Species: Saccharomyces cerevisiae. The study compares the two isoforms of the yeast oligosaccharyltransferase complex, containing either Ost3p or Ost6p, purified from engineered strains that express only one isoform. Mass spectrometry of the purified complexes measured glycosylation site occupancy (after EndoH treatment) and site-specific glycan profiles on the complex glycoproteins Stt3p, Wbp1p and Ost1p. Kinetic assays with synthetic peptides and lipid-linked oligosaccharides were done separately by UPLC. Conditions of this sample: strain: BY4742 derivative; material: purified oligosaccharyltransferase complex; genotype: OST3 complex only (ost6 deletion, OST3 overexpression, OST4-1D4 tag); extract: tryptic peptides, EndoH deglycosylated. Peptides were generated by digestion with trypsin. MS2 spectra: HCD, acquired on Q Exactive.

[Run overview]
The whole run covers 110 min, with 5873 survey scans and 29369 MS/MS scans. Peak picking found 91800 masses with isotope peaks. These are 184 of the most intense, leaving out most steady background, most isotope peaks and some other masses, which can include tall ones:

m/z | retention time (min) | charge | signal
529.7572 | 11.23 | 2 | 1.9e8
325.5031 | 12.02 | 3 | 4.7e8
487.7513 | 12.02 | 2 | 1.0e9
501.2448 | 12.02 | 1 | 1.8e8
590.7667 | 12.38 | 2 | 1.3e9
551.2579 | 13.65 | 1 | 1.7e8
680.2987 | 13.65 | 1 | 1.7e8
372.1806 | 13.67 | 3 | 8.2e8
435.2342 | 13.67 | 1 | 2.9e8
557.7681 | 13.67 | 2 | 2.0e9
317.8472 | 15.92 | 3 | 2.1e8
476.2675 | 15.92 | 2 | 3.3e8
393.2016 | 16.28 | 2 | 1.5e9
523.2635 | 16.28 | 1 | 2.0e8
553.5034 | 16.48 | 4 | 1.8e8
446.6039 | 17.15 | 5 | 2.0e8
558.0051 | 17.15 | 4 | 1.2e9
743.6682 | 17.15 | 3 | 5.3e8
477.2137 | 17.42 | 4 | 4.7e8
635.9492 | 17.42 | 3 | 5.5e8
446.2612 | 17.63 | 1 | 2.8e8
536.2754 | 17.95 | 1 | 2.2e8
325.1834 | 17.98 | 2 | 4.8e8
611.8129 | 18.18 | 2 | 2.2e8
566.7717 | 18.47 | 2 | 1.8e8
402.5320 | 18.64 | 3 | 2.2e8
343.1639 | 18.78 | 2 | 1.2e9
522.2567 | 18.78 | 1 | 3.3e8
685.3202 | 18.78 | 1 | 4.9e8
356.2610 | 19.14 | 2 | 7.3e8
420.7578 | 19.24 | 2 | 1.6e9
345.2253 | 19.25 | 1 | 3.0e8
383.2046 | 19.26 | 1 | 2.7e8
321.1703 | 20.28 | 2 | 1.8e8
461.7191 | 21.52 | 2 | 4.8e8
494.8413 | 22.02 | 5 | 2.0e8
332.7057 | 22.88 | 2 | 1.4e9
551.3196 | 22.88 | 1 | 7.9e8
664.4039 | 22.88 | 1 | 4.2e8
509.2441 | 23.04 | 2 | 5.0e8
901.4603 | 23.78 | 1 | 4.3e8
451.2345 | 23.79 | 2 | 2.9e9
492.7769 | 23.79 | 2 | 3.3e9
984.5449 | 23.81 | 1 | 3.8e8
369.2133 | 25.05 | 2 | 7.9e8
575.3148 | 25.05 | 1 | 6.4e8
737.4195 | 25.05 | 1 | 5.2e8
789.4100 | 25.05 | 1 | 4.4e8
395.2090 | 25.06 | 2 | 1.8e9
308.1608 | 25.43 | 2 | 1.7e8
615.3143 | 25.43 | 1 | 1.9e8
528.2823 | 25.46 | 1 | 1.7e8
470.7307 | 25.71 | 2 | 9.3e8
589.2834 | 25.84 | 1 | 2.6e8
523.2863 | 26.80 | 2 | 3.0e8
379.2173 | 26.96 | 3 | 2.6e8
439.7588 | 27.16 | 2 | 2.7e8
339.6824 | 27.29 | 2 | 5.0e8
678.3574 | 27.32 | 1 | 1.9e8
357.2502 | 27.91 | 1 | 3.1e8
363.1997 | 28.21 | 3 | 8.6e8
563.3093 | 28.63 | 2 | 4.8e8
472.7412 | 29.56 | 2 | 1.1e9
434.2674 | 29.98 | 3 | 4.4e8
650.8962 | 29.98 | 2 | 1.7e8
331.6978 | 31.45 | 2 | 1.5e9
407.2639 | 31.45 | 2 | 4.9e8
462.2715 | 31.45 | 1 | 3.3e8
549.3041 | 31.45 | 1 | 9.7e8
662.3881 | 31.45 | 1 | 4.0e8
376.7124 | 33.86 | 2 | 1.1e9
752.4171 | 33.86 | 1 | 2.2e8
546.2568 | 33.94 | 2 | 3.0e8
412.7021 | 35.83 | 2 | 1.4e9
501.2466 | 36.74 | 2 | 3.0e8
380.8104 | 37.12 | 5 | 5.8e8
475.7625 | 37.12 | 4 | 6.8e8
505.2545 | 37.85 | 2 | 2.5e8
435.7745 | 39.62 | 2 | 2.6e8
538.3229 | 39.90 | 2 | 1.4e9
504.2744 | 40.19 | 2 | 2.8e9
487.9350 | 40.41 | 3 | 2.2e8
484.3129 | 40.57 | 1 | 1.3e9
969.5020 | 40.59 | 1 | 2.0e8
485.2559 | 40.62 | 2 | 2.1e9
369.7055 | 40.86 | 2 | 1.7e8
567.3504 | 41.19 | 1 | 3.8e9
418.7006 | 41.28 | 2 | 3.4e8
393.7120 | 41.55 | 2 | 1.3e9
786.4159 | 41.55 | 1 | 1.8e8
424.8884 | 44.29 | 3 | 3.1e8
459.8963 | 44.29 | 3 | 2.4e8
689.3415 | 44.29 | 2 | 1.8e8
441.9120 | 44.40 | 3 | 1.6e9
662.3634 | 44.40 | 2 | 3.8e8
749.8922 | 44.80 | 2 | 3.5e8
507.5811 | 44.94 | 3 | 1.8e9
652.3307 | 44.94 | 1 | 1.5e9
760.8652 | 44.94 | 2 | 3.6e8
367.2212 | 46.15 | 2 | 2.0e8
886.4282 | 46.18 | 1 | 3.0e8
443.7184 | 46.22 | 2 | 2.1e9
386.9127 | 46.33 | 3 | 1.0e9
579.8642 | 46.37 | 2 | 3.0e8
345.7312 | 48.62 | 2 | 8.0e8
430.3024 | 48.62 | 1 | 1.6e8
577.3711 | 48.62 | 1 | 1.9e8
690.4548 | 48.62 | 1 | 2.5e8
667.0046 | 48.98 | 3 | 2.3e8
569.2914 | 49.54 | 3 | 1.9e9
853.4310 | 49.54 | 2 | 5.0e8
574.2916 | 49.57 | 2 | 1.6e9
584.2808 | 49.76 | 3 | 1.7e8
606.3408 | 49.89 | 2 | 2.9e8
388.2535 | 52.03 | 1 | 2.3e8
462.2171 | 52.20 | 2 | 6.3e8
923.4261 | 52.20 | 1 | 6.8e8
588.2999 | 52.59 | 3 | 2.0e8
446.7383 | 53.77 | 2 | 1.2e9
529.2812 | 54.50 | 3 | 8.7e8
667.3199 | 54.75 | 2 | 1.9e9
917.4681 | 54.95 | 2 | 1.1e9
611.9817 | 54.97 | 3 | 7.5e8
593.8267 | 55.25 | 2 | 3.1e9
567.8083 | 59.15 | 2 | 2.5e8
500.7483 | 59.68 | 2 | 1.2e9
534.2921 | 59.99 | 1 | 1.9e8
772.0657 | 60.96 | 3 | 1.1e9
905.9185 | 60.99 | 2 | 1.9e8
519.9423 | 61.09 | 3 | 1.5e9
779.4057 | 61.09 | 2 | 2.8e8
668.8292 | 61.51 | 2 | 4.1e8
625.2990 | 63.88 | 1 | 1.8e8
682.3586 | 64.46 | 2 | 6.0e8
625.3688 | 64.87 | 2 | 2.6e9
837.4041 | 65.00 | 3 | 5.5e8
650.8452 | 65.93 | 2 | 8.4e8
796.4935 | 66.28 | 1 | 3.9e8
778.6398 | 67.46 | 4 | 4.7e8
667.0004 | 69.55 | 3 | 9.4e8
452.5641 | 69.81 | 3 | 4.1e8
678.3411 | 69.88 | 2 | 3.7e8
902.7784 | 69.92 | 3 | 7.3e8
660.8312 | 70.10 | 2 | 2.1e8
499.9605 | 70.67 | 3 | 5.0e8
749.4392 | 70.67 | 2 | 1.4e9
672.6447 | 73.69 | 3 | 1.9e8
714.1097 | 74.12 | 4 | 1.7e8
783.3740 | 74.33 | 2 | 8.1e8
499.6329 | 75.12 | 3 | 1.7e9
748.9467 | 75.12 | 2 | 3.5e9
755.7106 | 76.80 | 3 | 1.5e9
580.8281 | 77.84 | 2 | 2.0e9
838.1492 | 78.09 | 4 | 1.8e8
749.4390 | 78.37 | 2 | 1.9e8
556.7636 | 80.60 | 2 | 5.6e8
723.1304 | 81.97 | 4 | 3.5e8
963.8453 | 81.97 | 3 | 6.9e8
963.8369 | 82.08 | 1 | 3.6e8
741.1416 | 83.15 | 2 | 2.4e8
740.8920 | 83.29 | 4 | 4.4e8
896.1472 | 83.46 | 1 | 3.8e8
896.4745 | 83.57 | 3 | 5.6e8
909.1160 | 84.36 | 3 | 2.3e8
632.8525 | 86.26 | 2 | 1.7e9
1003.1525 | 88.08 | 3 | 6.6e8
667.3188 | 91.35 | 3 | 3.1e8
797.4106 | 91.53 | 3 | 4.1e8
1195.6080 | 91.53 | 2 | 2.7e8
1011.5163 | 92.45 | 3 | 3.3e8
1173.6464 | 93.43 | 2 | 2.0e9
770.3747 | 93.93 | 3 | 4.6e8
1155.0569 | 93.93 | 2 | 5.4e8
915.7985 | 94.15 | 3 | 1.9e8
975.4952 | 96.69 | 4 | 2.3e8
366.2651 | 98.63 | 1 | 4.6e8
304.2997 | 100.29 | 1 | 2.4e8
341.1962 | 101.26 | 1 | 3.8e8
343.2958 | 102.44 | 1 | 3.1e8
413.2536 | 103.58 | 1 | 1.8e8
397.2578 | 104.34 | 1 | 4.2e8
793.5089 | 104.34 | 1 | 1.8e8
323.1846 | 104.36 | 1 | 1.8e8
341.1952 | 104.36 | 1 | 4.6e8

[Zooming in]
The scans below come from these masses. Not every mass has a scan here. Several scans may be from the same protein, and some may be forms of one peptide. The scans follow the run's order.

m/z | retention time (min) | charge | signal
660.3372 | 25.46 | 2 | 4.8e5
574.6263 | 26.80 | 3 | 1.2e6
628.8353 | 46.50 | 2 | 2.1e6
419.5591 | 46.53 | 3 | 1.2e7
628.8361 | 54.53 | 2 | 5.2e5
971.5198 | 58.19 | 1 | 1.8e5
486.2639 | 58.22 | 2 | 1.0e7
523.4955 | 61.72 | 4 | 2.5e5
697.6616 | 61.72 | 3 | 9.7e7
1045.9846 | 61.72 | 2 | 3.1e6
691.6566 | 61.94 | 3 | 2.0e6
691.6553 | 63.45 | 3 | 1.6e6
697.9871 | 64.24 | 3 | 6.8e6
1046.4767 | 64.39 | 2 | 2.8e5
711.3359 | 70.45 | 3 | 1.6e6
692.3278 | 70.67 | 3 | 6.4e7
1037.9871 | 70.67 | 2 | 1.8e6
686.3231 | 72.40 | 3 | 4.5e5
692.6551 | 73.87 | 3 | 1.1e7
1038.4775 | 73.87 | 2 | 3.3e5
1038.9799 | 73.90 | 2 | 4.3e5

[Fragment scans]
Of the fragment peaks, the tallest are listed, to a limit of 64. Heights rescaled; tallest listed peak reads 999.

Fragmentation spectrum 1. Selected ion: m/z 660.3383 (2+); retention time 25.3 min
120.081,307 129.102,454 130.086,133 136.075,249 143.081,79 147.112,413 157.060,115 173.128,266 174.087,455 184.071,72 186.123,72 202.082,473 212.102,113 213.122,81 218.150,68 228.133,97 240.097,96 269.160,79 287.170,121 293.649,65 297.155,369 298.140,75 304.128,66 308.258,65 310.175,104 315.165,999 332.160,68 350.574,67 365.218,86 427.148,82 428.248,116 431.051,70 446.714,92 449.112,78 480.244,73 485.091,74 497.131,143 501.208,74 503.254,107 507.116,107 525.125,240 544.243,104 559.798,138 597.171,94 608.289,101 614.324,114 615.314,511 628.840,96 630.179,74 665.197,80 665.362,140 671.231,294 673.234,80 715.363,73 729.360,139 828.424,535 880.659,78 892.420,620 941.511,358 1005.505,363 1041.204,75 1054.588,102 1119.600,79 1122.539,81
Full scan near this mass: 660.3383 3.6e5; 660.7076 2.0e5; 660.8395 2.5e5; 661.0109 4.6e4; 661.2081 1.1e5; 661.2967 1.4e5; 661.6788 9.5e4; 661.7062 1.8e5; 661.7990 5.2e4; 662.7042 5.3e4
Assigned peaks: 147.112: y1; 310.175: y2; 544.243: y4; 729.360: y5; 892.420: y6; 446.714: y6(2+); 1005.505: y7; 503.254: y7(2+); 559.798: y8(2+); 202.082: b2; 315.165: b3; 428.248: b4; 129.102: y1-H2O; 130.086: y1-NH3; 480.244: y4-CH4SO; 665.362: y5-CH4SO; 828.424: y6-CH4SO; 941.511: y7-CH4SO; 1054.588: y8-CH4SO; 184.071: b2-H2O; 297.155: b3-H2O; 298.140: b3-NH3; 174.087: a2; 287.170: a3; 136.075: immonium Y
Proposed peptides:
* NSLLYK[+57.0215]M[+15.9949]SYK: likely, 75%

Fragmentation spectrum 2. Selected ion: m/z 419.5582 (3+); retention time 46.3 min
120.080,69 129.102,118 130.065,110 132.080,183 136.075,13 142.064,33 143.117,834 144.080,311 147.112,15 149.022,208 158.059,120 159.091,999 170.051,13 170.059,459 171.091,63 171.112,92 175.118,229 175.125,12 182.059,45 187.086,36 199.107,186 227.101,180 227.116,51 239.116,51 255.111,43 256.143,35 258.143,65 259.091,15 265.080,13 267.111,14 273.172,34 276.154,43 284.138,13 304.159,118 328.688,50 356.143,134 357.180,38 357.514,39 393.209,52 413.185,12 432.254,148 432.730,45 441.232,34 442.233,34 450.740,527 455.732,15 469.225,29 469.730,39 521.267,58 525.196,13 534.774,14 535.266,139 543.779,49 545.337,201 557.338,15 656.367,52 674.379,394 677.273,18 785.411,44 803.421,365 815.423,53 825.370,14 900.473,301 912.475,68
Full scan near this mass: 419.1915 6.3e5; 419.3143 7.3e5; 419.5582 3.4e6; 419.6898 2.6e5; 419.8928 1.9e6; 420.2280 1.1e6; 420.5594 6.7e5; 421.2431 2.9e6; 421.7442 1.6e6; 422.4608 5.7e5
Assigned peaks: 175.118: y1; 304.159: y2; 432.254: y3; 545.337: y4; 273.172: y4(2+); 674.379: y5; 803.421: y6; 900.473: y7; 450.740: y7(2+); 543.779: y8(2+); 171.112: b2; 656.367: y5-H2O; 328.688: y5-H2O(2+); 785.411: y6-H2O; 393.209: y6-H2O(2+); 534.774: y8-H2O(2+); 535.266: y8-NH3(2+); 143.117: a2; 199.107: int. PE-CO; 227.101: int. PE; 256.143: int. WP-CO; 258.143: int. KE; 259.091: int. EE; 284.138: int. WP; 356.143: int. PEE; 469.225: int. PEEI; 159.091: immonium W
Proposed peptides:
* GIWPEEIKER: confident, 99%

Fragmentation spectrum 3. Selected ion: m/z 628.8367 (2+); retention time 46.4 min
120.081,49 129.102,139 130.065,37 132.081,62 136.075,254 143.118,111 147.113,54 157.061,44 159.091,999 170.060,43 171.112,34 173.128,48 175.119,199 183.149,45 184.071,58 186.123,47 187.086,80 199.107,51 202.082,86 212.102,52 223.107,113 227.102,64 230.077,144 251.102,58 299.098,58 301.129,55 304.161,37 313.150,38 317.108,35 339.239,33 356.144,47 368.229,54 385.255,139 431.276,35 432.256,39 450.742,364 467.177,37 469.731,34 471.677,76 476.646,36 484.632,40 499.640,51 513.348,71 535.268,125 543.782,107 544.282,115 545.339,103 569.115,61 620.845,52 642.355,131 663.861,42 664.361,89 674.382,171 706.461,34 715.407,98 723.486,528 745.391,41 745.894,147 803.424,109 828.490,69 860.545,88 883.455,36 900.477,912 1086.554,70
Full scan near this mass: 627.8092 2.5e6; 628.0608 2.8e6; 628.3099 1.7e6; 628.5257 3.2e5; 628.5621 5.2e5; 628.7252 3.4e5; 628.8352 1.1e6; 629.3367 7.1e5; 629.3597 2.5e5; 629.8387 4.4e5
Same neutral mass as scan 2, at another charge and at about the same time. The peaks in common include scan 2's y2, y3, y4, y5, y6, y7, y7(2+) and y8(2+).
Assigned peaks: 175.119: y1; 304.161: y2; 432.256: y3; 545.339: y4; 674.382: y5; 803.424: y6; 900.477: y7; 450.742: y7(2+); 1086.554: y8; 543.782: y8(2+); 171.112: b2; 883.455: y7-NH3; 535.268: y8-NH3(2+); 143.118: a2; 199.107: int. PE-CO; 227.102: int. PE; 356.144: int. PEE; 159.091: immonium W; 544.282: y8(2+) iso1
Proposed peptides:
* GIWPEEIKER: confident, 99%

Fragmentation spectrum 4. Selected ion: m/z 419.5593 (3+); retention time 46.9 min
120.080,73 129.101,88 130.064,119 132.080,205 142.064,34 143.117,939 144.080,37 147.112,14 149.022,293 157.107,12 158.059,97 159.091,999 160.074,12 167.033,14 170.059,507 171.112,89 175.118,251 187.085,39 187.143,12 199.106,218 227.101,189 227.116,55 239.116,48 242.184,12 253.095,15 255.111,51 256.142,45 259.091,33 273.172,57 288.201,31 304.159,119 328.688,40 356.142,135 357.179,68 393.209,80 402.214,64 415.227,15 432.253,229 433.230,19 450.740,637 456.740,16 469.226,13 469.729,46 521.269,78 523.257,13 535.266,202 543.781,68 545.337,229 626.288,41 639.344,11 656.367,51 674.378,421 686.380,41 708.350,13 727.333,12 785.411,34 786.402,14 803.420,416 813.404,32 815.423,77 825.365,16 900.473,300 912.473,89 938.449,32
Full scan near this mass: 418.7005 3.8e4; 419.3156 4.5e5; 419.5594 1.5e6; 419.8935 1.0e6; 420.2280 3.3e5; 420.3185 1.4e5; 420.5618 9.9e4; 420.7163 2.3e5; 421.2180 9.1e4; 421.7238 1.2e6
The same neutral mass as scan 3, in a different charge state and at about the same time. The peaks in common include that scan's y2, y3, y4, y5, y6, y7, y7(2+) and y8(2+).
Assigned peaks: 175.118: y1; 304.159: y2; 432.253: y3; 545.337: y4; 273.172: y4(2+); 674.378: y5; 803.420: y6; 402.214: y6(2+); 900.473: y7; 450.740: y7(2+); 543.781: y8(2+); 171.112: b2; 157.107: y1-H2O; 415.227: y3-NH3; 656.367: y5-H2O; 328.688: y5-H2O(2+); 785.411: y6-H2O; 393.209: y6-H2O(2+); 535.266: y8-NH3(2+); 143.117: a2; 199.106: int. PE-CO; 227.101: int. PE; 242.184: int. IK; 259.091: int. EE; 356.142: int. PEE; 469.226: int. PEEI; 159.091: immonium W
Proposed peptides:
* GIWPEEIKER: confident, 99%

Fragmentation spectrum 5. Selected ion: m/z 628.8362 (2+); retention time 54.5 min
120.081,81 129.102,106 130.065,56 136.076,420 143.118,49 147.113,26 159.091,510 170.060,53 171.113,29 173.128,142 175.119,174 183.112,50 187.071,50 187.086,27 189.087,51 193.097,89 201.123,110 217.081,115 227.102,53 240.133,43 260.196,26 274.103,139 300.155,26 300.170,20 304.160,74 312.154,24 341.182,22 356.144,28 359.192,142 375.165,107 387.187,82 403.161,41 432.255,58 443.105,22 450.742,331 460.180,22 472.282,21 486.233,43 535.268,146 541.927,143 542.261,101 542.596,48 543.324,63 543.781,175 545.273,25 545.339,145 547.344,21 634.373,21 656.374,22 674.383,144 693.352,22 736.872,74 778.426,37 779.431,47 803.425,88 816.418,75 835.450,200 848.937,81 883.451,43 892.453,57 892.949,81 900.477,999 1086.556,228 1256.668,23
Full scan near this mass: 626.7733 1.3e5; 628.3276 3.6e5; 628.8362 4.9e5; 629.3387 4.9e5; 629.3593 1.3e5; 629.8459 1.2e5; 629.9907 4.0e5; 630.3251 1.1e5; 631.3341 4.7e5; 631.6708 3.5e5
Same precursor as scan 3, but 8 min later. The peaks in common include that scan's y3, y4, y5, y6, y7, y7(2+), y8 and y8(2+).
Assigned peaks: 175.119: y1; 304.160: y2; 432.255: y3; 545.339: y4; 674.383: y5; 803.425: y6; 900.477: y7; 450.742: y7(2+); 1086.556: y8; 543.781: y8(2+); 171.113: b2; 656.374: y5-H2O; 883.451: y7-NH3; 535.268: y8-NH3(2+); 143.118: a2; 1256.668: precursor; 227.102: int. PE; 300.170: int. IW; 356.144: int. PEE; 159.091: immonium W
Proposed peptides:
* GIWPEEIKER: confident, 99%

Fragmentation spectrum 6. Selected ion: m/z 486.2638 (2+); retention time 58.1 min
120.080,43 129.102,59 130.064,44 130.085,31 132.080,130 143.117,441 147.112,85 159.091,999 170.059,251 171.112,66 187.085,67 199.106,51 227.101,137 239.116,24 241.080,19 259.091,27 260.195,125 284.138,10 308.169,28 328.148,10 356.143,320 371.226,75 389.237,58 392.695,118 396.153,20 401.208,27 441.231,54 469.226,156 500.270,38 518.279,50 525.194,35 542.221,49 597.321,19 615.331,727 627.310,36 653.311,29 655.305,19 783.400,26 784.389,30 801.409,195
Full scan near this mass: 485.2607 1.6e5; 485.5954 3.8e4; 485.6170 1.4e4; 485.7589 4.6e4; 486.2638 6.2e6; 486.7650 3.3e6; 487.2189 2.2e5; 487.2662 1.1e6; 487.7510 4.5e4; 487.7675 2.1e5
Compared with scan 2, the neutral mass is about 285.14 Da lighter. Recurring here: that scan's b2. Moved by the same mass: scan 2's y3 to 147.112 (y1 here), y4 to 260.195 (y2 here), y5 to 389.237 (y3 here), y6 to 518.279 (y4 here), y7 to 615.331 (y5 here).
Assigned peaks: 147.112: y1; 260.195: y2; 389.237: y3; 518.279: y4; 615.331: y5; 308.169: y5(2+); 801.409: y6; 401.208: y6(2+); 171.112: b2; 129.102: y1-H2O; 130.085: y1-NH3; 371.226: y3-H2O; 500.270: y4-H2O; 597.321: y5-H2O; 783.400: y6-H2O; 784.389: y6-NH3; 392.695: y6-NH3(2+); 143.117: a2; 199.106: int. PE-CO; 227.101: int. PE; 241.080: int. EE-H2O; 259.091: int. EE; 284.138: int. WP; 356.143: int. PEE; 469.226: int. PEEI; 542.221: int. WPEE; 159.091: immonium W
Proposed peptides:
* GIWPEEIK: confident, 99%

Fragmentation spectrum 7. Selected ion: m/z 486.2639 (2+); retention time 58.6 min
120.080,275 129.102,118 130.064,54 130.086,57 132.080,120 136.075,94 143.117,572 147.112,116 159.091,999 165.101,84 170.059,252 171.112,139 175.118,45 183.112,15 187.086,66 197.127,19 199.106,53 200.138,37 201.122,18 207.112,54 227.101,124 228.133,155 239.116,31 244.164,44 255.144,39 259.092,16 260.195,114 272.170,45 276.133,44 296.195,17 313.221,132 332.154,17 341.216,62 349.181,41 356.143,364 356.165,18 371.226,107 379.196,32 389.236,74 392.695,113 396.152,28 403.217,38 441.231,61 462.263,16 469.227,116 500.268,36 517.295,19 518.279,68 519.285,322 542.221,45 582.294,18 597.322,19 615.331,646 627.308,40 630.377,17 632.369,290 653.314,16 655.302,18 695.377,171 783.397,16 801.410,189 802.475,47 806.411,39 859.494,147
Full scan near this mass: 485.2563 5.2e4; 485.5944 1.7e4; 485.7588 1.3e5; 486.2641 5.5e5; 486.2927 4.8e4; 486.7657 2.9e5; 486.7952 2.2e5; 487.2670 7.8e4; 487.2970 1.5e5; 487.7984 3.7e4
Same precursor as scan 6. Recurring here: scan 6's b2, y1, y2, y3, y4, y5 and y6.
Assigned peaks: 147.112: y1; 260.195: y2; 389.236: y3; 518.279: y4; 615.331: y5; 801.410: y6; 171.112: b2; 129.102: y1-H2O; 130.086: y1-NH3; 371.226: y3-H2O; 500.268: y4-H2O; 597.322: y5-H2O; 783.397: y6-H2O; 392.695: y6-NH3(2+); 143.117: a2; 199.106: int. PE-CO; 227.101: int. PE; 259.092: int. EE; 356.143: int. PEE; 469.227: int. PEEI; 542.221: int. WPEE; 159.091: immonium W
Proposed peptides:
* GIWPEEIK: confident, 99%

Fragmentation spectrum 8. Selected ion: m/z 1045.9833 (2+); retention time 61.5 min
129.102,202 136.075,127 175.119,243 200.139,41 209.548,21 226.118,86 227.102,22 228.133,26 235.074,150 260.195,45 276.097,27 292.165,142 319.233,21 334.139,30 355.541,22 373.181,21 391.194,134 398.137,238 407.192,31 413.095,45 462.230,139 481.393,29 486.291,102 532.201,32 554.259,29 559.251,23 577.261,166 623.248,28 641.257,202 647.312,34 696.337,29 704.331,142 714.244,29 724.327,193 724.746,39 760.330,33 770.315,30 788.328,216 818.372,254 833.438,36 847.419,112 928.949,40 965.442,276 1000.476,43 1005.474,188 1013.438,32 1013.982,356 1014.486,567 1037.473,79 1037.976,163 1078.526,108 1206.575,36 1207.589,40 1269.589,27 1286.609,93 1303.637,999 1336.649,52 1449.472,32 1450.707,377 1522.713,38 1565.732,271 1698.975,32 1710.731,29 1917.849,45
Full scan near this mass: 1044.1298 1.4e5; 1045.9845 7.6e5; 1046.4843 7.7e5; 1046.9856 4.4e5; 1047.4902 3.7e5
Assigned peaks: 175.119: y1; 391.194: y3; 462.230: y4; 647.312: y6; 704.331: y7; 818.372: y8; 965.442: y9; 1078.526: y10; 1206.575: y11; 1303.637: y12; 1450.707: y13; 1565.732: y14; 847.419: y15(2+); 928.949: y16(2+); 235.074: b2; 398.137: b3; 641.257: b5; 788.328: b6; 1013.438: b8; 373.181: y3-H2O; 1286.609: y12-NH3; 334.139: b3-CH4SO; 577.261: b5-CH4SO; 623.248: b5-H2O; 724.327: b6-CH4SO; 770.315: b6-H2O; 760.330: a6; 1013.982: precursor-CH4SO(2+); 1037.473: precursor-NH3(2+); 226.118: int. PQ; 292.165: int. YK; 407.192: int. YKD; 554.259: int. YKDF; 136.075: immonium Y; 1014.486: precursor-CH4SO(2+) iso1; 1037.976: precursor-NH3(2+) iso1
Proposed peptides:
* M[+15.9949]SYKDFPQLFNGGQATDR: confident, 99%

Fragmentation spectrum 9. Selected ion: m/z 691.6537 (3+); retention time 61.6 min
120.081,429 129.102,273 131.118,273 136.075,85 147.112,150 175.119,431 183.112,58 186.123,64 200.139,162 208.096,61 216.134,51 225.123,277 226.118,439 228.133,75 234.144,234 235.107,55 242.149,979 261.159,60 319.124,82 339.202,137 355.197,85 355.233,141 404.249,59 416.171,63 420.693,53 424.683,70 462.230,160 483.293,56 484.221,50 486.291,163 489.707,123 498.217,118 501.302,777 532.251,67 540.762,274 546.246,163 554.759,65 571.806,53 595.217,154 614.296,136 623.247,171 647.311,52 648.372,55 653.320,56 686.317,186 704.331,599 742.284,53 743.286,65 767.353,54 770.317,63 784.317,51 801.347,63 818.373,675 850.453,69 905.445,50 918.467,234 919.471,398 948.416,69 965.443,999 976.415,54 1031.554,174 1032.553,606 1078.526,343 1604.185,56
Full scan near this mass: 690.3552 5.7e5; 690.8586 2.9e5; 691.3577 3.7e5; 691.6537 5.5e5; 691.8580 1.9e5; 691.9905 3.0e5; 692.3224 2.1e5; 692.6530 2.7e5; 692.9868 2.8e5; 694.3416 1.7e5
Compared with scan 8, the neutral mass is about 18.01 Da lighter. The peaks in common include scan 8's y1, y4, y6, y7, y8, y9 and y10. Shifted by that mass: scan 8's b5 to 623.247, b6 to 770.317.
Assigned peaks: 175.119: y1; 462.230: y4; 647.311: y6; 704.331: y7; 818.373: y8; 965.443: y9; 1078.526: y10; 623.247: b5; 770.317: b6; 498.217: b8(2+); 554.759: b9(2+); 686.317: y7-H2O; 801.347: y8-NH3; 948.416: y9-NH3; 489.707: b8-NH3(2+); 546.246: b9-NH3(2+); 339.202: int. PQL; 120.081: immonium F; 136.075: immonium Y
Proposed peptides:
* M[+15.9949]SYKD[-18.0106]FPQLFNGGQATDR: likely, 80%
* M[+15.9949]S[-18.0106]YKDFPQLFNGGQATDR: unlikely, 10%

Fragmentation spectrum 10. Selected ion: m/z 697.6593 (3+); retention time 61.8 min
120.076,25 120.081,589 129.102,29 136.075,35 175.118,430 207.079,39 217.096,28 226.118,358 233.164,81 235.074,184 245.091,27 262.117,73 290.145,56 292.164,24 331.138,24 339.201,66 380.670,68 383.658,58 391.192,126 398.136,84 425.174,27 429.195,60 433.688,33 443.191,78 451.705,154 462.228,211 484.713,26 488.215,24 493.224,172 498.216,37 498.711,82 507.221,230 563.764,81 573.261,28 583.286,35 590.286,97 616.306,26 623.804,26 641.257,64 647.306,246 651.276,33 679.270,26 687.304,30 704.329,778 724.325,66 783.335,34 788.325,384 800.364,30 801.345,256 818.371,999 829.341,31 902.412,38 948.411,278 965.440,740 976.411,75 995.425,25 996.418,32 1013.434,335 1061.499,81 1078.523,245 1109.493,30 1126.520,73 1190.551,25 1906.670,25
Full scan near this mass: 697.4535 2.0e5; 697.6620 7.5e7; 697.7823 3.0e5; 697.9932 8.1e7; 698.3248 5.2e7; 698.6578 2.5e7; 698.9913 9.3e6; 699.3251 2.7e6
Same neutral mass as scan 8, in a different charge state and at about the same time. Recurring here: scan 8's y1, y3, y4, y6, y7, y8, y9 and y10.
Assigned peaks: 175.118: y1; 290.145: y2; 391.192: y3; 462.228: y4; 590.286: y5; 647.306: y6; 704.329: y7; 818.371: y8; 965.440: y9; 1078.523: y10; 235.074: b2; 398.136: b3; 641.257: b5; 788.325: b6; 443.191: b7(2+); 1013.434: b8; 507.221: b8(2+); 1126.520: b9; 563.764: b9(2+); 573.261: y5-NH3; 687.304: y7-NH3; 800.364: y8-H2O; 801.345: y8-NH3; 948.411: y9-NH3; 1061.499: y10-NH3; 724.325: b6-CH4SO; 995.425: b8-H2O; 498.216: b8-H2O(2+); 498.711: b8-NH3(2+); 1109.493: b9-NH3; 207.079: a2; 226.118: int. PQ; 262.117: int. FN; 292.164: int. YK; 339.201: int. PQL; 488.215: int. DFPQ; 120.081: immonium F; 136.075: immonium Y
Proposed peptides:
* M[+15.9949]SYKDFPQLFNGGQATDR: confident, 99%

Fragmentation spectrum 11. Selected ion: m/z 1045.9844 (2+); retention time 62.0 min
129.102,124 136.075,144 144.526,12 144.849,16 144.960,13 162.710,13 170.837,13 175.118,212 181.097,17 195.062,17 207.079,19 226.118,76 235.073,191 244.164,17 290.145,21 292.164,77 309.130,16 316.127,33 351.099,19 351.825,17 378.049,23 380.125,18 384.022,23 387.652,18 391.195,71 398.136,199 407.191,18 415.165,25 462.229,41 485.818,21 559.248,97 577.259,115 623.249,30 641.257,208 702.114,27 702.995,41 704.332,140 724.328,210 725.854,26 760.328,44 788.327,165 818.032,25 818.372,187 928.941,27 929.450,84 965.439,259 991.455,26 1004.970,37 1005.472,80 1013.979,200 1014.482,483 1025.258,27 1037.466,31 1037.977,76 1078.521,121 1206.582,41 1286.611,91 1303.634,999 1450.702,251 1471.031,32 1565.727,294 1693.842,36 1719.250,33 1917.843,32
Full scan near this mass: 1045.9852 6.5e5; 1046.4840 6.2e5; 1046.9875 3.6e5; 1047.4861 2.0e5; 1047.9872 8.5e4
The same neutral mass as scan 10, in a different charge state and at about the same time. Recurring here: that scan's y1, y2, y3, y4, y7, y8, y9 and y10.
Assigned peaks: 175.118: y1; 290.145: y2; 391.195: y3; 462.229: y4; 704.332: y7; 818.372: y8; 965.439: y9; 1078.521: y10; 1206.582: y11; 1303.634: y12; 1450.702: y13; 725.854: y13(2+); 1565.727: y14; 928.941: y16(2+); 235.073: b2; 398.136: b3; 641.257: b5; 788.327: b6; 1286.611: y12-NH3; 380.125: b3-H2O; 577.259: b5-CH4SO; 623.249: b5-H2O; 724.328: b6-CH4SO; 207.079: a2; 760.328: a6; 1013.979: precursor-CH4SO(2+); 1037.466: precursor-NH3(2+); 226.118: int. PQ; 292.164: int. YK; 407.191: int. YKD; 136.075: immonium Y; 1037.977: precursor-NH3(2+) iso1
Proposed peptides:
* M[+15.9949]SYKDFPQLFNGGQATDR: confident, 99%

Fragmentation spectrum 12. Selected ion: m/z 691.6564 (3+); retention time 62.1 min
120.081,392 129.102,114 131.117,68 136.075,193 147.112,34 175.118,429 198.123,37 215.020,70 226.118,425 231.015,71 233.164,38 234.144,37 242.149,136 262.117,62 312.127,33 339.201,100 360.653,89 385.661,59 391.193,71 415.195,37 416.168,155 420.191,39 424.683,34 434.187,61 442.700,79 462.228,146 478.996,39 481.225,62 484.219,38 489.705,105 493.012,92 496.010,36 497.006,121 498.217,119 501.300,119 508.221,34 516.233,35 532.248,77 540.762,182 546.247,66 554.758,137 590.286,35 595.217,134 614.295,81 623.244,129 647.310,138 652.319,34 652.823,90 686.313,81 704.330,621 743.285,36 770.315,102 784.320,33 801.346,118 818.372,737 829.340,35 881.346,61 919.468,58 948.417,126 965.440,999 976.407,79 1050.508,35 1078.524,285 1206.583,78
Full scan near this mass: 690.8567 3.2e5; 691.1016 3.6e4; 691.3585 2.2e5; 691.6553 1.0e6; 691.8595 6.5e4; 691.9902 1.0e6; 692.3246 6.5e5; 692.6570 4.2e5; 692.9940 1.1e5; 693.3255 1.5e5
Compared with scan 8, this peptide measures about 18.00 Da lighter. Recurring here: that scan's y3, y4, y6, y7, y8, y9, y10 and y11. Moved by the same mass: scan 8's b5 to 623.244, b6 to 770.315.
Assigned peaks: 175.118: y1; 391.193: y3; 462.228: y4; 590.286: y5; 647.310: y6; 704.330: y7; 818.372: y8; 965.440: y9; 1078.524: y10; 1206.583: y11; 652.319: y12(2+); 623.244: b5; 312.127: b5(2+); 770.315: b6; 385.661: b6(2+); 434.187: b7(2+); 498.217: b8(2+); 554.758: b9(2+); 686.313: y7-H2O; 801.346: y8-NH3; 948.417: y9-NH3; 508.221: b4-H2O; 489.705: b8-NH3(2+); 546.247: b9-NH3(2+); 198.123: int. KD[-18.0106]-CO; 226.118: int. KD[-18.0106]; 242.149: int. QL; 262.117: int. FN; 339.201: int. PQL; 120.081: immonium F; 136.075: immonium Y
Proposed peptides:
* M[+15.9949]SYKD[-18.0106]FPQLFNGGQATDR: likely, 70%
* M[+15.9949]S[-18.0106]YKDFPQLFNGGQATDR: unlikely, 20%

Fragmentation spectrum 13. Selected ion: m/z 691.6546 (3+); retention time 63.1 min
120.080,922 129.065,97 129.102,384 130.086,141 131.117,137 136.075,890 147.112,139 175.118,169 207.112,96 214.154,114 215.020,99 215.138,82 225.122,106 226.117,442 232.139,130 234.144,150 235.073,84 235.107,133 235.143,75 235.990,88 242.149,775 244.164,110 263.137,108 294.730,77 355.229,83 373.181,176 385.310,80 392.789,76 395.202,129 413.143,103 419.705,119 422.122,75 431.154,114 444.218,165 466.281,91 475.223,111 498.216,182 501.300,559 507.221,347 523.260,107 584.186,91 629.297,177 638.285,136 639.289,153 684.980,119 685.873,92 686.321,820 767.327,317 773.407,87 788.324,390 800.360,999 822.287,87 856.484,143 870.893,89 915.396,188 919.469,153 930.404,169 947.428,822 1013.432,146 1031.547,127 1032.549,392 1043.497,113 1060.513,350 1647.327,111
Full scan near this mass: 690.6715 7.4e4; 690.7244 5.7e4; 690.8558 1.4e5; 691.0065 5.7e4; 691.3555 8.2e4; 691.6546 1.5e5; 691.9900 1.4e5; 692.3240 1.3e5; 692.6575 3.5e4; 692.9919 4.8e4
Compared with scan 8, this peptide measures about 18.01 Da lighter. Shared peaks include scan 8's b2, b6, b8 and y1. Shifted by that mass: scan 8's y3 to 373.181, y4 to 444.218, y6 to 629.297, y7 to 686.321, y8 to 800.360.
Assigned peaks: 175.118: y1; 373.181: y3; 444.218: y4; 629.297: y6; 686.321: y7; 800.360: y8; 947.428: y9; 1060.513: y10; 235.073: b2; 788.324: b6; 1013.432: b8; 507.221: b8(2+); 930.404: y9-NH3; 498.216: b8-H2O(2+); 214.154: int. QL-CO; 226.117: int. PQ; 242.149: int. QL; 120.080: immonium F; 136.075: immonium Y
Proposed peptides:
* M[+15.9949]SYKDFPQLFNGGQATD[-18.0106]R: likely, 75%
* M[+15.9949]SYKDFPQLFNGGQAT[-18.0106]DR: unlikely, 15%

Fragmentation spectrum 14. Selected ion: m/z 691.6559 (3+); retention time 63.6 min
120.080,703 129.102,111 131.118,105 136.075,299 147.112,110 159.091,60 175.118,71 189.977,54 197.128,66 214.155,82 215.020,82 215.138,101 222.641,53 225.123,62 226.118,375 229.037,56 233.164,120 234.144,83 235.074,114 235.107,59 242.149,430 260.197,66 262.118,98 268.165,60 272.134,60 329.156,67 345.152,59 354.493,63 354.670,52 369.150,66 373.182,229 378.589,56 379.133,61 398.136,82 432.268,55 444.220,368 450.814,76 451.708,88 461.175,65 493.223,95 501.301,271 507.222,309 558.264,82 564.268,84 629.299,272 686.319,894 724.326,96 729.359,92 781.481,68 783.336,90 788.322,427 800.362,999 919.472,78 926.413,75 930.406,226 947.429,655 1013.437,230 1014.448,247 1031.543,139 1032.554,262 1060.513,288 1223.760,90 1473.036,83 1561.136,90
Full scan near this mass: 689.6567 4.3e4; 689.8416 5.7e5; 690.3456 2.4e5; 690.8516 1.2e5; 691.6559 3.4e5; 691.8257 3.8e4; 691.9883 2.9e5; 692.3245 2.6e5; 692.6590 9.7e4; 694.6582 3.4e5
Against scan 8, this peptide measures about 18.01 Da lighter. The peaks in common include that scan's b2, b3, b6, b8 and y1. Shifted by that mass: that scan's y3 to 373.182, y4 to 444.220, y6 to 629.299, y7 to 686.319, y8 to 800.362.
Assigned peaks: 175.118: y1; 272.134: y2; 373.182: y3; 444.220: y4; 629.299: y6; 686.319: y7; 800.362: y8; 947.429: y9; 1060.513: y10; 235.074: b2; 398.136: b3; 788.322: b6; 1013.437: b8; 507.222: b8(2+); 783.336: y8-NH3; 930.406: y9-NH3; 724.326: b6-CH4SO; 214.155: int. QL-CO; 226.118: int. PQ; 242.149: int. QL; 262.118: int. FN; 120.080: immonium F; 136.075: immonium Y; 1014.448: b8 iso1
Proposed peptides:
* M[+15.9949]SYKDFPQLFNGGQATD[-18.0106]R: probable, 85%

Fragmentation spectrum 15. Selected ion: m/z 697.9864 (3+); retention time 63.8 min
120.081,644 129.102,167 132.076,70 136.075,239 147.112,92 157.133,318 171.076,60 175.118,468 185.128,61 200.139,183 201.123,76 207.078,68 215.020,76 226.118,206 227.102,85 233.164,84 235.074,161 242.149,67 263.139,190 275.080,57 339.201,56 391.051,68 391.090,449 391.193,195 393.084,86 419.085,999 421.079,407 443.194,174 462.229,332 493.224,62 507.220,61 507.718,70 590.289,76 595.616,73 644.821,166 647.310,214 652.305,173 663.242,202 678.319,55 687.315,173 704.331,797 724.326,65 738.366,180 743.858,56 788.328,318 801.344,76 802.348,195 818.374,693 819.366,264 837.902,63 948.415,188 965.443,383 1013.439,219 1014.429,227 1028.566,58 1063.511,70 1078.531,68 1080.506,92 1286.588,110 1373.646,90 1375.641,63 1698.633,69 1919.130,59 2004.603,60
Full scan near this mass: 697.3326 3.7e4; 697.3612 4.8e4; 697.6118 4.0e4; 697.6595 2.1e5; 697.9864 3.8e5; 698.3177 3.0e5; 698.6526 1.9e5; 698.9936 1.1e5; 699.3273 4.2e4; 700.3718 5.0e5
Compared with scan 10, this peptide measures about 0.98 Da heavier. Shared peaks include that scan's y3, y4, y5, y6, y7, y8, y9 and y10. Shifted by that mass, divided by the ion's charge: that scan's b8 to 1014.429, b8(2+) to 507.718.
Assigned peaks: 175.118: y1; 391.193: y3; 462.229: y4; 590.289: y5; 647.310: y6; 704.331: y7; 818.374: y8; 965.443: y9; 1078.531: y10; 235.074: b2; 788.328: b6; 443.194: b7(2+); 1014.429: b8; 507.718: b8(2+); 801.344: y8-NH3; 948.415: y9-NH3; 171.076: b2-CH4SO; 724.326: b6-CH4SO; 1063.511: b9-CH4SO; 207.078: a2; 227.102: int. PQ[+0.9840]; 120.081: immonium F; 136.075: immonium Y
Proposed peptides:
* M[+15.9949]SYKDFPQ[+0.9840]LFNGGQATDR: likely, 80%
* M[+15.9949]SYKDFPQLFNGGQATDR with an M+1 precursor: unlikely, 15%

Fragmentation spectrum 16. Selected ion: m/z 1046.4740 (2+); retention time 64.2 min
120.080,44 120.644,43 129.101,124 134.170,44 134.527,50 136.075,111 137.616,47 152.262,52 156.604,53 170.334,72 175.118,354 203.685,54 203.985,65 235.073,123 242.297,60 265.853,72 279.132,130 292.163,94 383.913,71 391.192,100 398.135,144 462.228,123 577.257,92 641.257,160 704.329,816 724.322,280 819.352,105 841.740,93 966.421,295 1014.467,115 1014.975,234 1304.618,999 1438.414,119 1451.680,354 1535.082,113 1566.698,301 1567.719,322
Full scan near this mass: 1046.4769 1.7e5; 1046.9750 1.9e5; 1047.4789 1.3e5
Compared with scan 10, this peptide measures about 0.98 Da heavier. Shared peaks include scan 10's b2, b3, b5, y1, y3, y4 and y7. Shifted by that mass: scan 10's y8 to 819.352, y9 to 966.421.
Assigned peaks: 175.118: y1; 391.192: y3; 462.228: y4; 704.329: y7; 819.352: y8; 966.421: y9; 1304.618: y12; 1451.680: y13; 1566.698: y14; 235.073: b2; 398.135: b3; 641.257: b5; 577.257: b5-CH4SO; 724.322: b6-CH4SO; 1014.467: precursor-CH4SO(2+); 292.163: int. YK; 120.080: immonium F; 136.075: immonium Y; 1014.975: precursor-CH4SO(2+) iso1
Proposed peptides:
* M[+15.9949]SYKDFPQLFN[+0.9840]GGQATDR: confident, 99%

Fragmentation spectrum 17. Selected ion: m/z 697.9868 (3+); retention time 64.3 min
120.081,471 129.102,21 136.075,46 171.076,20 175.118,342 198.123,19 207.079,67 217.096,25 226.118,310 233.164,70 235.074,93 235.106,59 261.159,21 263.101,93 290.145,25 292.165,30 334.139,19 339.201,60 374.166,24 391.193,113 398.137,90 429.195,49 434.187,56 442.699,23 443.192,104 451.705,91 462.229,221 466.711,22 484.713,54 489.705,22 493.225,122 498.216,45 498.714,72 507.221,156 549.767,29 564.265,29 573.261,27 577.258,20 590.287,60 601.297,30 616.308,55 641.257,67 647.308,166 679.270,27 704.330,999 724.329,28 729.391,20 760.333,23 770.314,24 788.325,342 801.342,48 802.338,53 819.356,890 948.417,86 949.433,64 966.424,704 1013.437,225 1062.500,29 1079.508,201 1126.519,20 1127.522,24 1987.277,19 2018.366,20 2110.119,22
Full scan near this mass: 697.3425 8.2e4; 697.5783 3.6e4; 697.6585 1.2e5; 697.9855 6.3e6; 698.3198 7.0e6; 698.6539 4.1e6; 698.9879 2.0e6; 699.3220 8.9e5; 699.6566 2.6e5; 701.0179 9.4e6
The same neutral mass as scan 16, at another charge and at about the same time. Shared peaks include that scan's b3, b5, y1, y3, y4, y7, y8 and y9.
Assigned peaks: 175.118: y1; 290.145: y2; 391.193: y3; 462.229: y4; 590.287: y5; 647.308: y6; 704.330: y7; 819.356: y8; 966.424: y9; 1079.508: y10; 235.074: b2; 398.137: b3; 641.257: b5; 788.325: b6; 443.192: b7(2+); 1013.437: b8; 507.221: b8(2+); 1126.519: b9; 374.166: y3-NH3; 573.261: y5-NH3; 801.342: y8-H2O; 948.417: y9-H2O; 171.076: b2-CH4SO; 334.139: b3-CH4SO; 577.258: b5-CH4SO; 724.329: b6-CH4SO; 770.314: b6-H2O; 434.187: b7-H2O(2+); 949.433: b8-CH4SO; 498.216: b8-H2O(2+); 207.079: a2; 760.333: a6; 198.123: int. PQ-CO; 226.118: int. PQ; 233.164: int. LF-CO; 235.106: int. DF-CO; 261.159: int. LF; 263.101: int. DF; 292.165: int. YK; 339.201: int. PQL; 601.297: int. PQLFN[+0.9840]; 120.081: immonium F; 136.075: immonium Y; 1127.522: b9 iso1
Proposed peptides:
* M[+15.9949]SYKDFPQLFN[+0.9840]GGQATDR: confident, 99%

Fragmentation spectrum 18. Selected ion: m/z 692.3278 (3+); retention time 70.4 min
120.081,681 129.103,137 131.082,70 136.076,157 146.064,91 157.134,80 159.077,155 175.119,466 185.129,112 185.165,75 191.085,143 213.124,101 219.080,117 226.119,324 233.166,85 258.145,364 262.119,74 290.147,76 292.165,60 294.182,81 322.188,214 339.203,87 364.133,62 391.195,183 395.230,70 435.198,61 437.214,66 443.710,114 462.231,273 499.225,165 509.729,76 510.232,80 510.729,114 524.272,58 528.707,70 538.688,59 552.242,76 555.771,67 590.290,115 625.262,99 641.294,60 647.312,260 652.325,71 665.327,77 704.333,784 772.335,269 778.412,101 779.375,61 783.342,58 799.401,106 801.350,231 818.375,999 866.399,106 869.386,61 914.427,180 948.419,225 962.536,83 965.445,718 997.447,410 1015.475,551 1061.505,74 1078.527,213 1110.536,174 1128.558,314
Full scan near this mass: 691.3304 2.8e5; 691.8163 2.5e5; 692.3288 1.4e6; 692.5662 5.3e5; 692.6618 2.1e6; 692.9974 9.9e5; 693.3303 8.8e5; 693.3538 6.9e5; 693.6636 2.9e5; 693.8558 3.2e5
Relative to scan 8, the neutral mass is about 15.99 Da lighter. The peaks in common include scan 8's y1, y3, y4, y6, y7, y8, y9 and y10. Shifted by that mass: scan 8's b2 to 219.080, b5 to 625.262, b6 to 772.335, b8 to 997.447.
Assigned peaks: 175.119: y1; 290.147: y2; 391.195: y3; 462.231: y4; 590.290: y5; 647.312: y6; 704.333: y7; 818.375: y8; 965.445: y9; 1078.527: y10; 652.325: y12(2+); 219.080: b2; 625.262: b5; 772.335: b6; 869.386: b7; 435.198: b7(2+); 997.447: b8; 499.225: b8(2+); 1110.536: b9; 555.771: b9(2+); 801.350: y8-NH3; 948.419: y9-NH3; 1061.505: y10-NH3; 364.133: b3-H2O; 191.085: a2; 226.119: int. PQ; 262.119: int. FN; 292.165: int. YK; 339.203: int. PQL; 120.081: immonium F; 136.076: immonium Y
Proposed peptides:
* MSYKDFPQLFNGGQATDR: confident, 99%

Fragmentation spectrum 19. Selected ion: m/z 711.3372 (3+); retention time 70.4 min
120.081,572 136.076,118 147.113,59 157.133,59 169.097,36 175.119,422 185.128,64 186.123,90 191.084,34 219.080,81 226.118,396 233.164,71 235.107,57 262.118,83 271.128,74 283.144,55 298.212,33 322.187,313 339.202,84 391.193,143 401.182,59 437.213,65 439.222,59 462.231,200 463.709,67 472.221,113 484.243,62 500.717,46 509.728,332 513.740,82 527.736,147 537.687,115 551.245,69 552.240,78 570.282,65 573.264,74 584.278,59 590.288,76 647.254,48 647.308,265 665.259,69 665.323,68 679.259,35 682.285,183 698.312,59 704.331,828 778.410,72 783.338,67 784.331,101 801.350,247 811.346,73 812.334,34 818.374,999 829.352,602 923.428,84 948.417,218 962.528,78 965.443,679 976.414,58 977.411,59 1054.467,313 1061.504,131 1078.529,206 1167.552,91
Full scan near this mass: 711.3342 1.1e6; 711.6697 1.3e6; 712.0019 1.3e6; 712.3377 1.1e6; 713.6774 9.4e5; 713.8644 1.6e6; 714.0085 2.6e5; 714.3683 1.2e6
Relative to scan 18, the neutral mass is about 57.03 Da heavier. Recurring here: scan 18's y3, y4, y5, y6, y7, y8, y9 and y10. Shifted by that mass, divided by the ion's charge: scan 18's b5 to 682.285, b6 to 829.352, b7(2+) to 463.709, b8 to 1054.467, b8(2+) to 527.736.
Assigned peaks: 175.119: y1; 391.193: y3; 462.231: y4; 590.288: y5; 647.308: y6; 704.331: y7; 818.374: y8; 965.443: y9; 1078.529: y10; 219.080: b2; 682.285: b5; 829.352: b6; 463.709: b7(2+); 1054.467: b8; 527.736: b8(2+); 1167.552: b9; 584.278: b9(2+); 573.264: y5-NH3; 801.350: y8-NH3; 401.182: y8-NH3(2+); 948.417: y9-NH3; 1061.504: y10-NH3; 665.259: b5-NH3; 811.346: b6-H2O; 812.334: b6-NH3; 191.084: a2; 226.118: int. PQ; 262.118: int. FN; 339.202: int. PQL; 551.245: int. SYK[+57.0215]D; 120.081: immonium F; 136.076: immonium Y
Proposed peptides:
* MSYK[+57.0215]DFPQLFNGGQATDR: possible, 55%
* MSYKD[+57.0215]FPQLFNGGQATDR: unlikely, 15%

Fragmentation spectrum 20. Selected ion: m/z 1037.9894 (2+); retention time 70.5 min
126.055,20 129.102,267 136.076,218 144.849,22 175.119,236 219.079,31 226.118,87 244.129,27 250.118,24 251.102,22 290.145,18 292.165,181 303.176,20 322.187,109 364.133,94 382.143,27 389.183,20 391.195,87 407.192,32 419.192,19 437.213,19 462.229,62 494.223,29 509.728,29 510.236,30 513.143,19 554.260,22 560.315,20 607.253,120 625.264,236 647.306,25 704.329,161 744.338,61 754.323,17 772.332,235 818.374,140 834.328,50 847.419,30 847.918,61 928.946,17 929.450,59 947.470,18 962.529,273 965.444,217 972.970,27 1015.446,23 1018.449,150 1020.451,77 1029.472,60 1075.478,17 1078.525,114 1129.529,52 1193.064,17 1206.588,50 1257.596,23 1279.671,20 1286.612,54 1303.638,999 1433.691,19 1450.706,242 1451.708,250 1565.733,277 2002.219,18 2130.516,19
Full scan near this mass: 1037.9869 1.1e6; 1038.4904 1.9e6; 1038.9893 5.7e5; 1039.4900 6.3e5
Same neutral mass as scan 18, at another charge and at about the same time. Recurring here: scan 18's y2, y3, y4, y6, y7, y8, y9 and y10.
Assigned peaks: 175.119: y1; 290.145: y2; 391.195: y3; 462.229: y4; 647.306: y6; 704.329: y7; 818.374: y8; 965.444: y9; 1078.525: y10; 1206.588: y11; 1303.638: y12; 1450.706: y13; 1565.733: y14; 847.419: y15(2+); 928.946: y16(2+); 219.079: b2; 382.143: b3; 510.236: b4; 625.264: b5; 772.332: b6; 1257.596: b10; 1286.612: y12-NH3; 1433.691: y13-NH3; 364.133: b3-H2O; 607.253: b5-H2O; 754.323: b6-H2O; 744.338: a6; 1029.472: precursor-NH3(2+); 226.118: int. PQ; 244.129: int. KD; 251.102: int. SY; 292.165: int. YK; 407.192: int. YKD; 494.223: int. SYKD; 554.260: int. YKDF; 136.076: immonium Y; 847.918: y15(2+) iso1; 1451.708: y13 iso1
Proposed peptides:
* MSYKDFPQLFNGGQATDR: confident, 99%

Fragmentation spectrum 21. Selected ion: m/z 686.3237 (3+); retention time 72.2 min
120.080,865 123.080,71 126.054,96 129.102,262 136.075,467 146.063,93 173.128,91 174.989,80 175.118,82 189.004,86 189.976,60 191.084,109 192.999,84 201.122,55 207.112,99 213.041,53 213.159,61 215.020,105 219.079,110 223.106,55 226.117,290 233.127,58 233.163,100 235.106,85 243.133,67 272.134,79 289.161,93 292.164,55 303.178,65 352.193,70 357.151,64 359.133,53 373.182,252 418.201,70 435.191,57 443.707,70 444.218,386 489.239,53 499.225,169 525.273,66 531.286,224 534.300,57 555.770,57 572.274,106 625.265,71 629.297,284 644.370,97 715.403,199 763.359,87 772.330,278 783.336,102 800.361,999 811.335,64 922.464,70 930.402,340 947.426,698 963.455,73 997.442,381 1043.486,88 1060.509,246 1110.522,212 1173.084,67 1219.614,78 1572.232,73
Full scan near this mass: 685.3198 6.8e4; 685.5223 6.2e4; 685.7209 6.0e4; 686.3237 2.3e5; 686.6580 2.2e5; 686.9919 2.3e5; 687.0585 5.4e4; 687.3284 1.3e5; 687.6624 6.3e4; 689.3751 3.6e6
Relative to scan 14, this peptide measures about 16.00 Da lighter. Recurring here: scan 14's y1, y2, y3, y4, y6, y8, y9 and y10. Shifted by that mass, divided by the ion's charge: scan 14's b2 to 219.079, b6 to 772.330, b8 to 997.442, b8(2+) to 499.225.
Assigned peaks: 175.118: y1; 272.134: y2; 373.182: y3; 444.218: y4; 572.274: y5; 629.297: y6; 800.361: y8; 947.426: y9; 1060.509: y10; 963.455: y17(2+); 219.079: b2; 625.265: b5; 772.330: b6; 435.191: b7(2+); 997.442: b8; 499.225: b8(2+); 1110.522: b9; 555.770: b9(2+); 783.336: y8-NH3; 930.402: y9-NH3; 1043.486: y10-NH3; 191.084: a2; 226.117: int. PQ; 292.164: int. YK; 357.151: int. NGGQ; 120.080: immonium F; 136.075: immonium Y
Proposed peptides:
* MSYKDFPQLFNGGQATD[-18.0106]R: probable, 85%

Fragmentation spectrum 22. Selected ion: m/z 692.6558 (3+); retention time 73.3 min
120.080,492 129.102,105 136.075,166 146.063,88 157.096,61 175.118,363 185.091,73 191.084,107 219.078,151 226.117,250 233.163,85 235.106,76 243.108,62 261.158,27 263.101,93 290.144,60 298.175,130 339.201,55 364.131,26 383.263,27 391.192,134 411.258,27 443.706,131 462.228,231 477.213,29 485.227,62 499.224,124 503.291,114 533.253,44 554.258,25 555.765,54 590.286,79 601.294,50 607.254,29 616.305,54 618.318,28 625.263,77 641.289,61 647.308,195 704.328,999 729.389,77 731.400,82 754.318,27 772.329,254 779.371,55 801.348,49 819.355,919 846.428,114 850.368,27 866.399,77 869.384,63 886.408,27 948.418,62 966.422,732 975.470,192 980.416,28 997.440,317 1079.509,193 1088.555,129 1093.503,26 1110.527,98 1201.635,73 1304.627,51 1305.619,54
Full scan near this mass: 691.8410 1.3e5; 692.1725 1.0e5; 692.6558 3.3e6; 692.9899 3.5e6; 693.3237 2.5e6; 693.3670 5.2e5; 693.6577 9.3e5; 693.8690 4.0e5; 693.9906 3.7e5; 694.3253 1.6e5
Against scan 20, this peptide measures about 0.98 Da heavier. Recurring here: that scan's b5, b6, y1, y2, y3, y4, y6 and y7. Moved by the same mass: scan 20's y8 to 819.355, y9 to 966.422, y10 to 1079.509, y12 to 1304.627.
Assigned peaks: 175.118: y1; 290.144: y2; 391.192: y3; 462.228: y4; 590.286: y5; 647.308: y6; 704.328: y7; 819.355: y8; 966.422: y9; 1079.509: y10; 1304.627: y12; 219.078: b2; 625.263: b5; 772.329: b6; 869.384: b7; 997.440: b8; 499.224: b8(2+); 1110.527: b9; 555.765: b9(2+); 801.348: y8-H2O; 948.418: y9-H2O; 364.131: b3-H2O; 607.254: b5-H2O; 754.318: b6-H2O; 980.416: b8-NH3; 1093.503: b9-NH3; 191.084: a2; 226.117: int. PQ; 233.163: int. LF-CO; 235.106: int. DF-CO; 243.108: int. GGQ; 261.158: int. LF; 263.101: int. DF; 339.201: int. PQL; 554.258: int. YKDF; 601.294: int. PQLFN[+0.9840]; 120.080: immonium F; 136.075: immonium Y
Proposed peptides:
* MSYKDFPQLFN[+0.9840]GGQATDR: confident, 99%

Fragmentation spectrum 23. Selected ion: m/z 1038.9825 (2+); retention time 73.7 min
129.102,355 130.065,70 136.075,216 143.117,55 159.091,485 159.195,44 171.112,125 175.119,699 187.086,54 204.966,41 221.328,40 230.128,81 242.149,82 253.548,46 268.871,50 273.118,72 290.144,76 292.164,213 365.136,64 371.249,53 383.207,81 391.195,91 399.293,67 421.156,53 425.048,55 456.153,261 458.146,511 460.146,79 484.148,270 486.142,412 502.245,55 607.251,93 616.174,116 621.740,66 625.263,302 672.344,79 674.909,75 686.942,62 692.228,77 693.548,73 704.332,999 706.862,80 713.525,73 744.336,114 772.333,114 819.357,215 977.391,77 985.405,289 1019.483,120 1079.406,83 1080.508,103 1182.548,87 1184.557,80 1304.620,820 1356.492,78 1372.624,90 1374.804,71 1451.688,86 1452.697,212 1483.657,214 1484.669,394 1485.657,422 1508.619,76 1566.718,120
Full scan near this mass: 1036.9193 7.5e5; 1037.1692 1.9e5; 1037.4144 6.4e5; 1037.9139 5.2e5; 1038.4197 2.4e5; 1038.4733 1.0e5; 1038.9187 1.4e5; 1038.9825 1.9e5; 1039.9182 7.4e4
Assigned peaks: 175.119: y1; 290.144: y2; 391.195: y3; 704.332: y7; 819.357: y8; 1304.620: y12; 1451.688: y13; 1566.718: y14; 625.263: b5; 772.333: b6; 1372.624: b11; 273.118: y2-NH3; 607.251: b5-H2O; 744.336: a6; 136.075: immonium Y; 1452.697: y13 iso1
Proposed peptides:
* MSYKDFPQLFN[+0.9840]GGQATDR with an M+1 precursor: likely, 70%

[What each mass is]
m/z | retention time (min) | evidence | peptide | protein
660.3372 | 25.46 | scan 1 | NSLLYK[+57.0215]M[+15.9949]SYK (uncertain) | STT3, if the peptide is right
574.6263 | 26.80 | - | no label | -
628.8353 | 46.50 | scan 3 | GIWPEEIKER | STT3
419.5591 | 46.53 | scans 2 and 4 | GIWPEEIKER | STT3
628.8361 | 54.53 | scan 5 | GIWPEEIKER | STT3
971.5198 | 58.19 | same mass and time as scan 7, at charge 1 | GIWPEEIK | STT3
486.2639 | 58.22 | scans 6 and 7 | GIWPEEIK | STT3
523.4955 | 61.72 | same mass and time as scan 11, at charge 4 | M[+15.9949]SYKDFPQLFNGGQATDR | STT3
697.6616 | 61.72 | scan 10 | M[+15.9949]SYKDFPQLFNGGQATDR | STT3
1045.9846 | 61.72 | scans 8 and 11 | M[+15.9949]SYKDFPQLFNGGQATDR | STT3
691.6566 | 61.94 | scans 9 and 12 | M[+15.9949]SYKD[-18.0106]FPQLFNGGQATDR (site uncertain) | STT3
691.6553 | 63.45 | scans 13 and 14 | M[+15.9949]SYKDFPQLFNGGQATD[-18.0106]R | STT3
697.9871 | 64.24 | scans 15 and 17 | M[+15.9949]SYKDFPQLFN[+0.9840]GGQATDR | STT3
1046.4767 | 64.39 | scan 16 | M[+15.9949]SYKDFPQLFN[+0.9840]GGQATDR | STT3
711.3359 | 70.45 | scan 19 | MSYK[+57.0215]DFPQLFNGGQATDR (uncertain) | STT3, if the peptide is right
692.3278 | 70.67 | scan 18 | MSYKDFPQLFNGGQATDR | STT3
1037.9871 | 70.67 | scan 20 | MSYKDFPQLFNGGQATDR | STT3
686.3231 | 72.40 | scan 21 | MSYKDFPQLFNGGQATD[-18.0106]R | STT3
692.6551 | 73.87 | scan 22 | MSYKDFPQLFN[+0.9840]GGQATDR | STT3
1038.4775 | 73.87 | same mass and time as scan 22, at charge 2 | MSYKDFPQLFN[+0.9840]GGQATDR | STT3
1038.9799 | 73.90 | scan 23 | MSYKDFPQLFN[+0.9840]GGQATDR with an M+1 precursor (uncertain) | STT3, if the peptide is right

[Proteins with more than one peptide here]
- Scans 2, 3, 4, 5, 6, 7, 8, 9, 10, 11, 12, 13, 14, 15, 16, 17, 18, 20, 21 and 22: 3 peptides of Dolichyl-diphosphooligosaccharide--protein glycosyltransferase subunit STT3 (STT3, P39007). These scans cover residues 596-605 and 632-649 of its 718 residues. Scans 1, 19 and 23 may belong here too.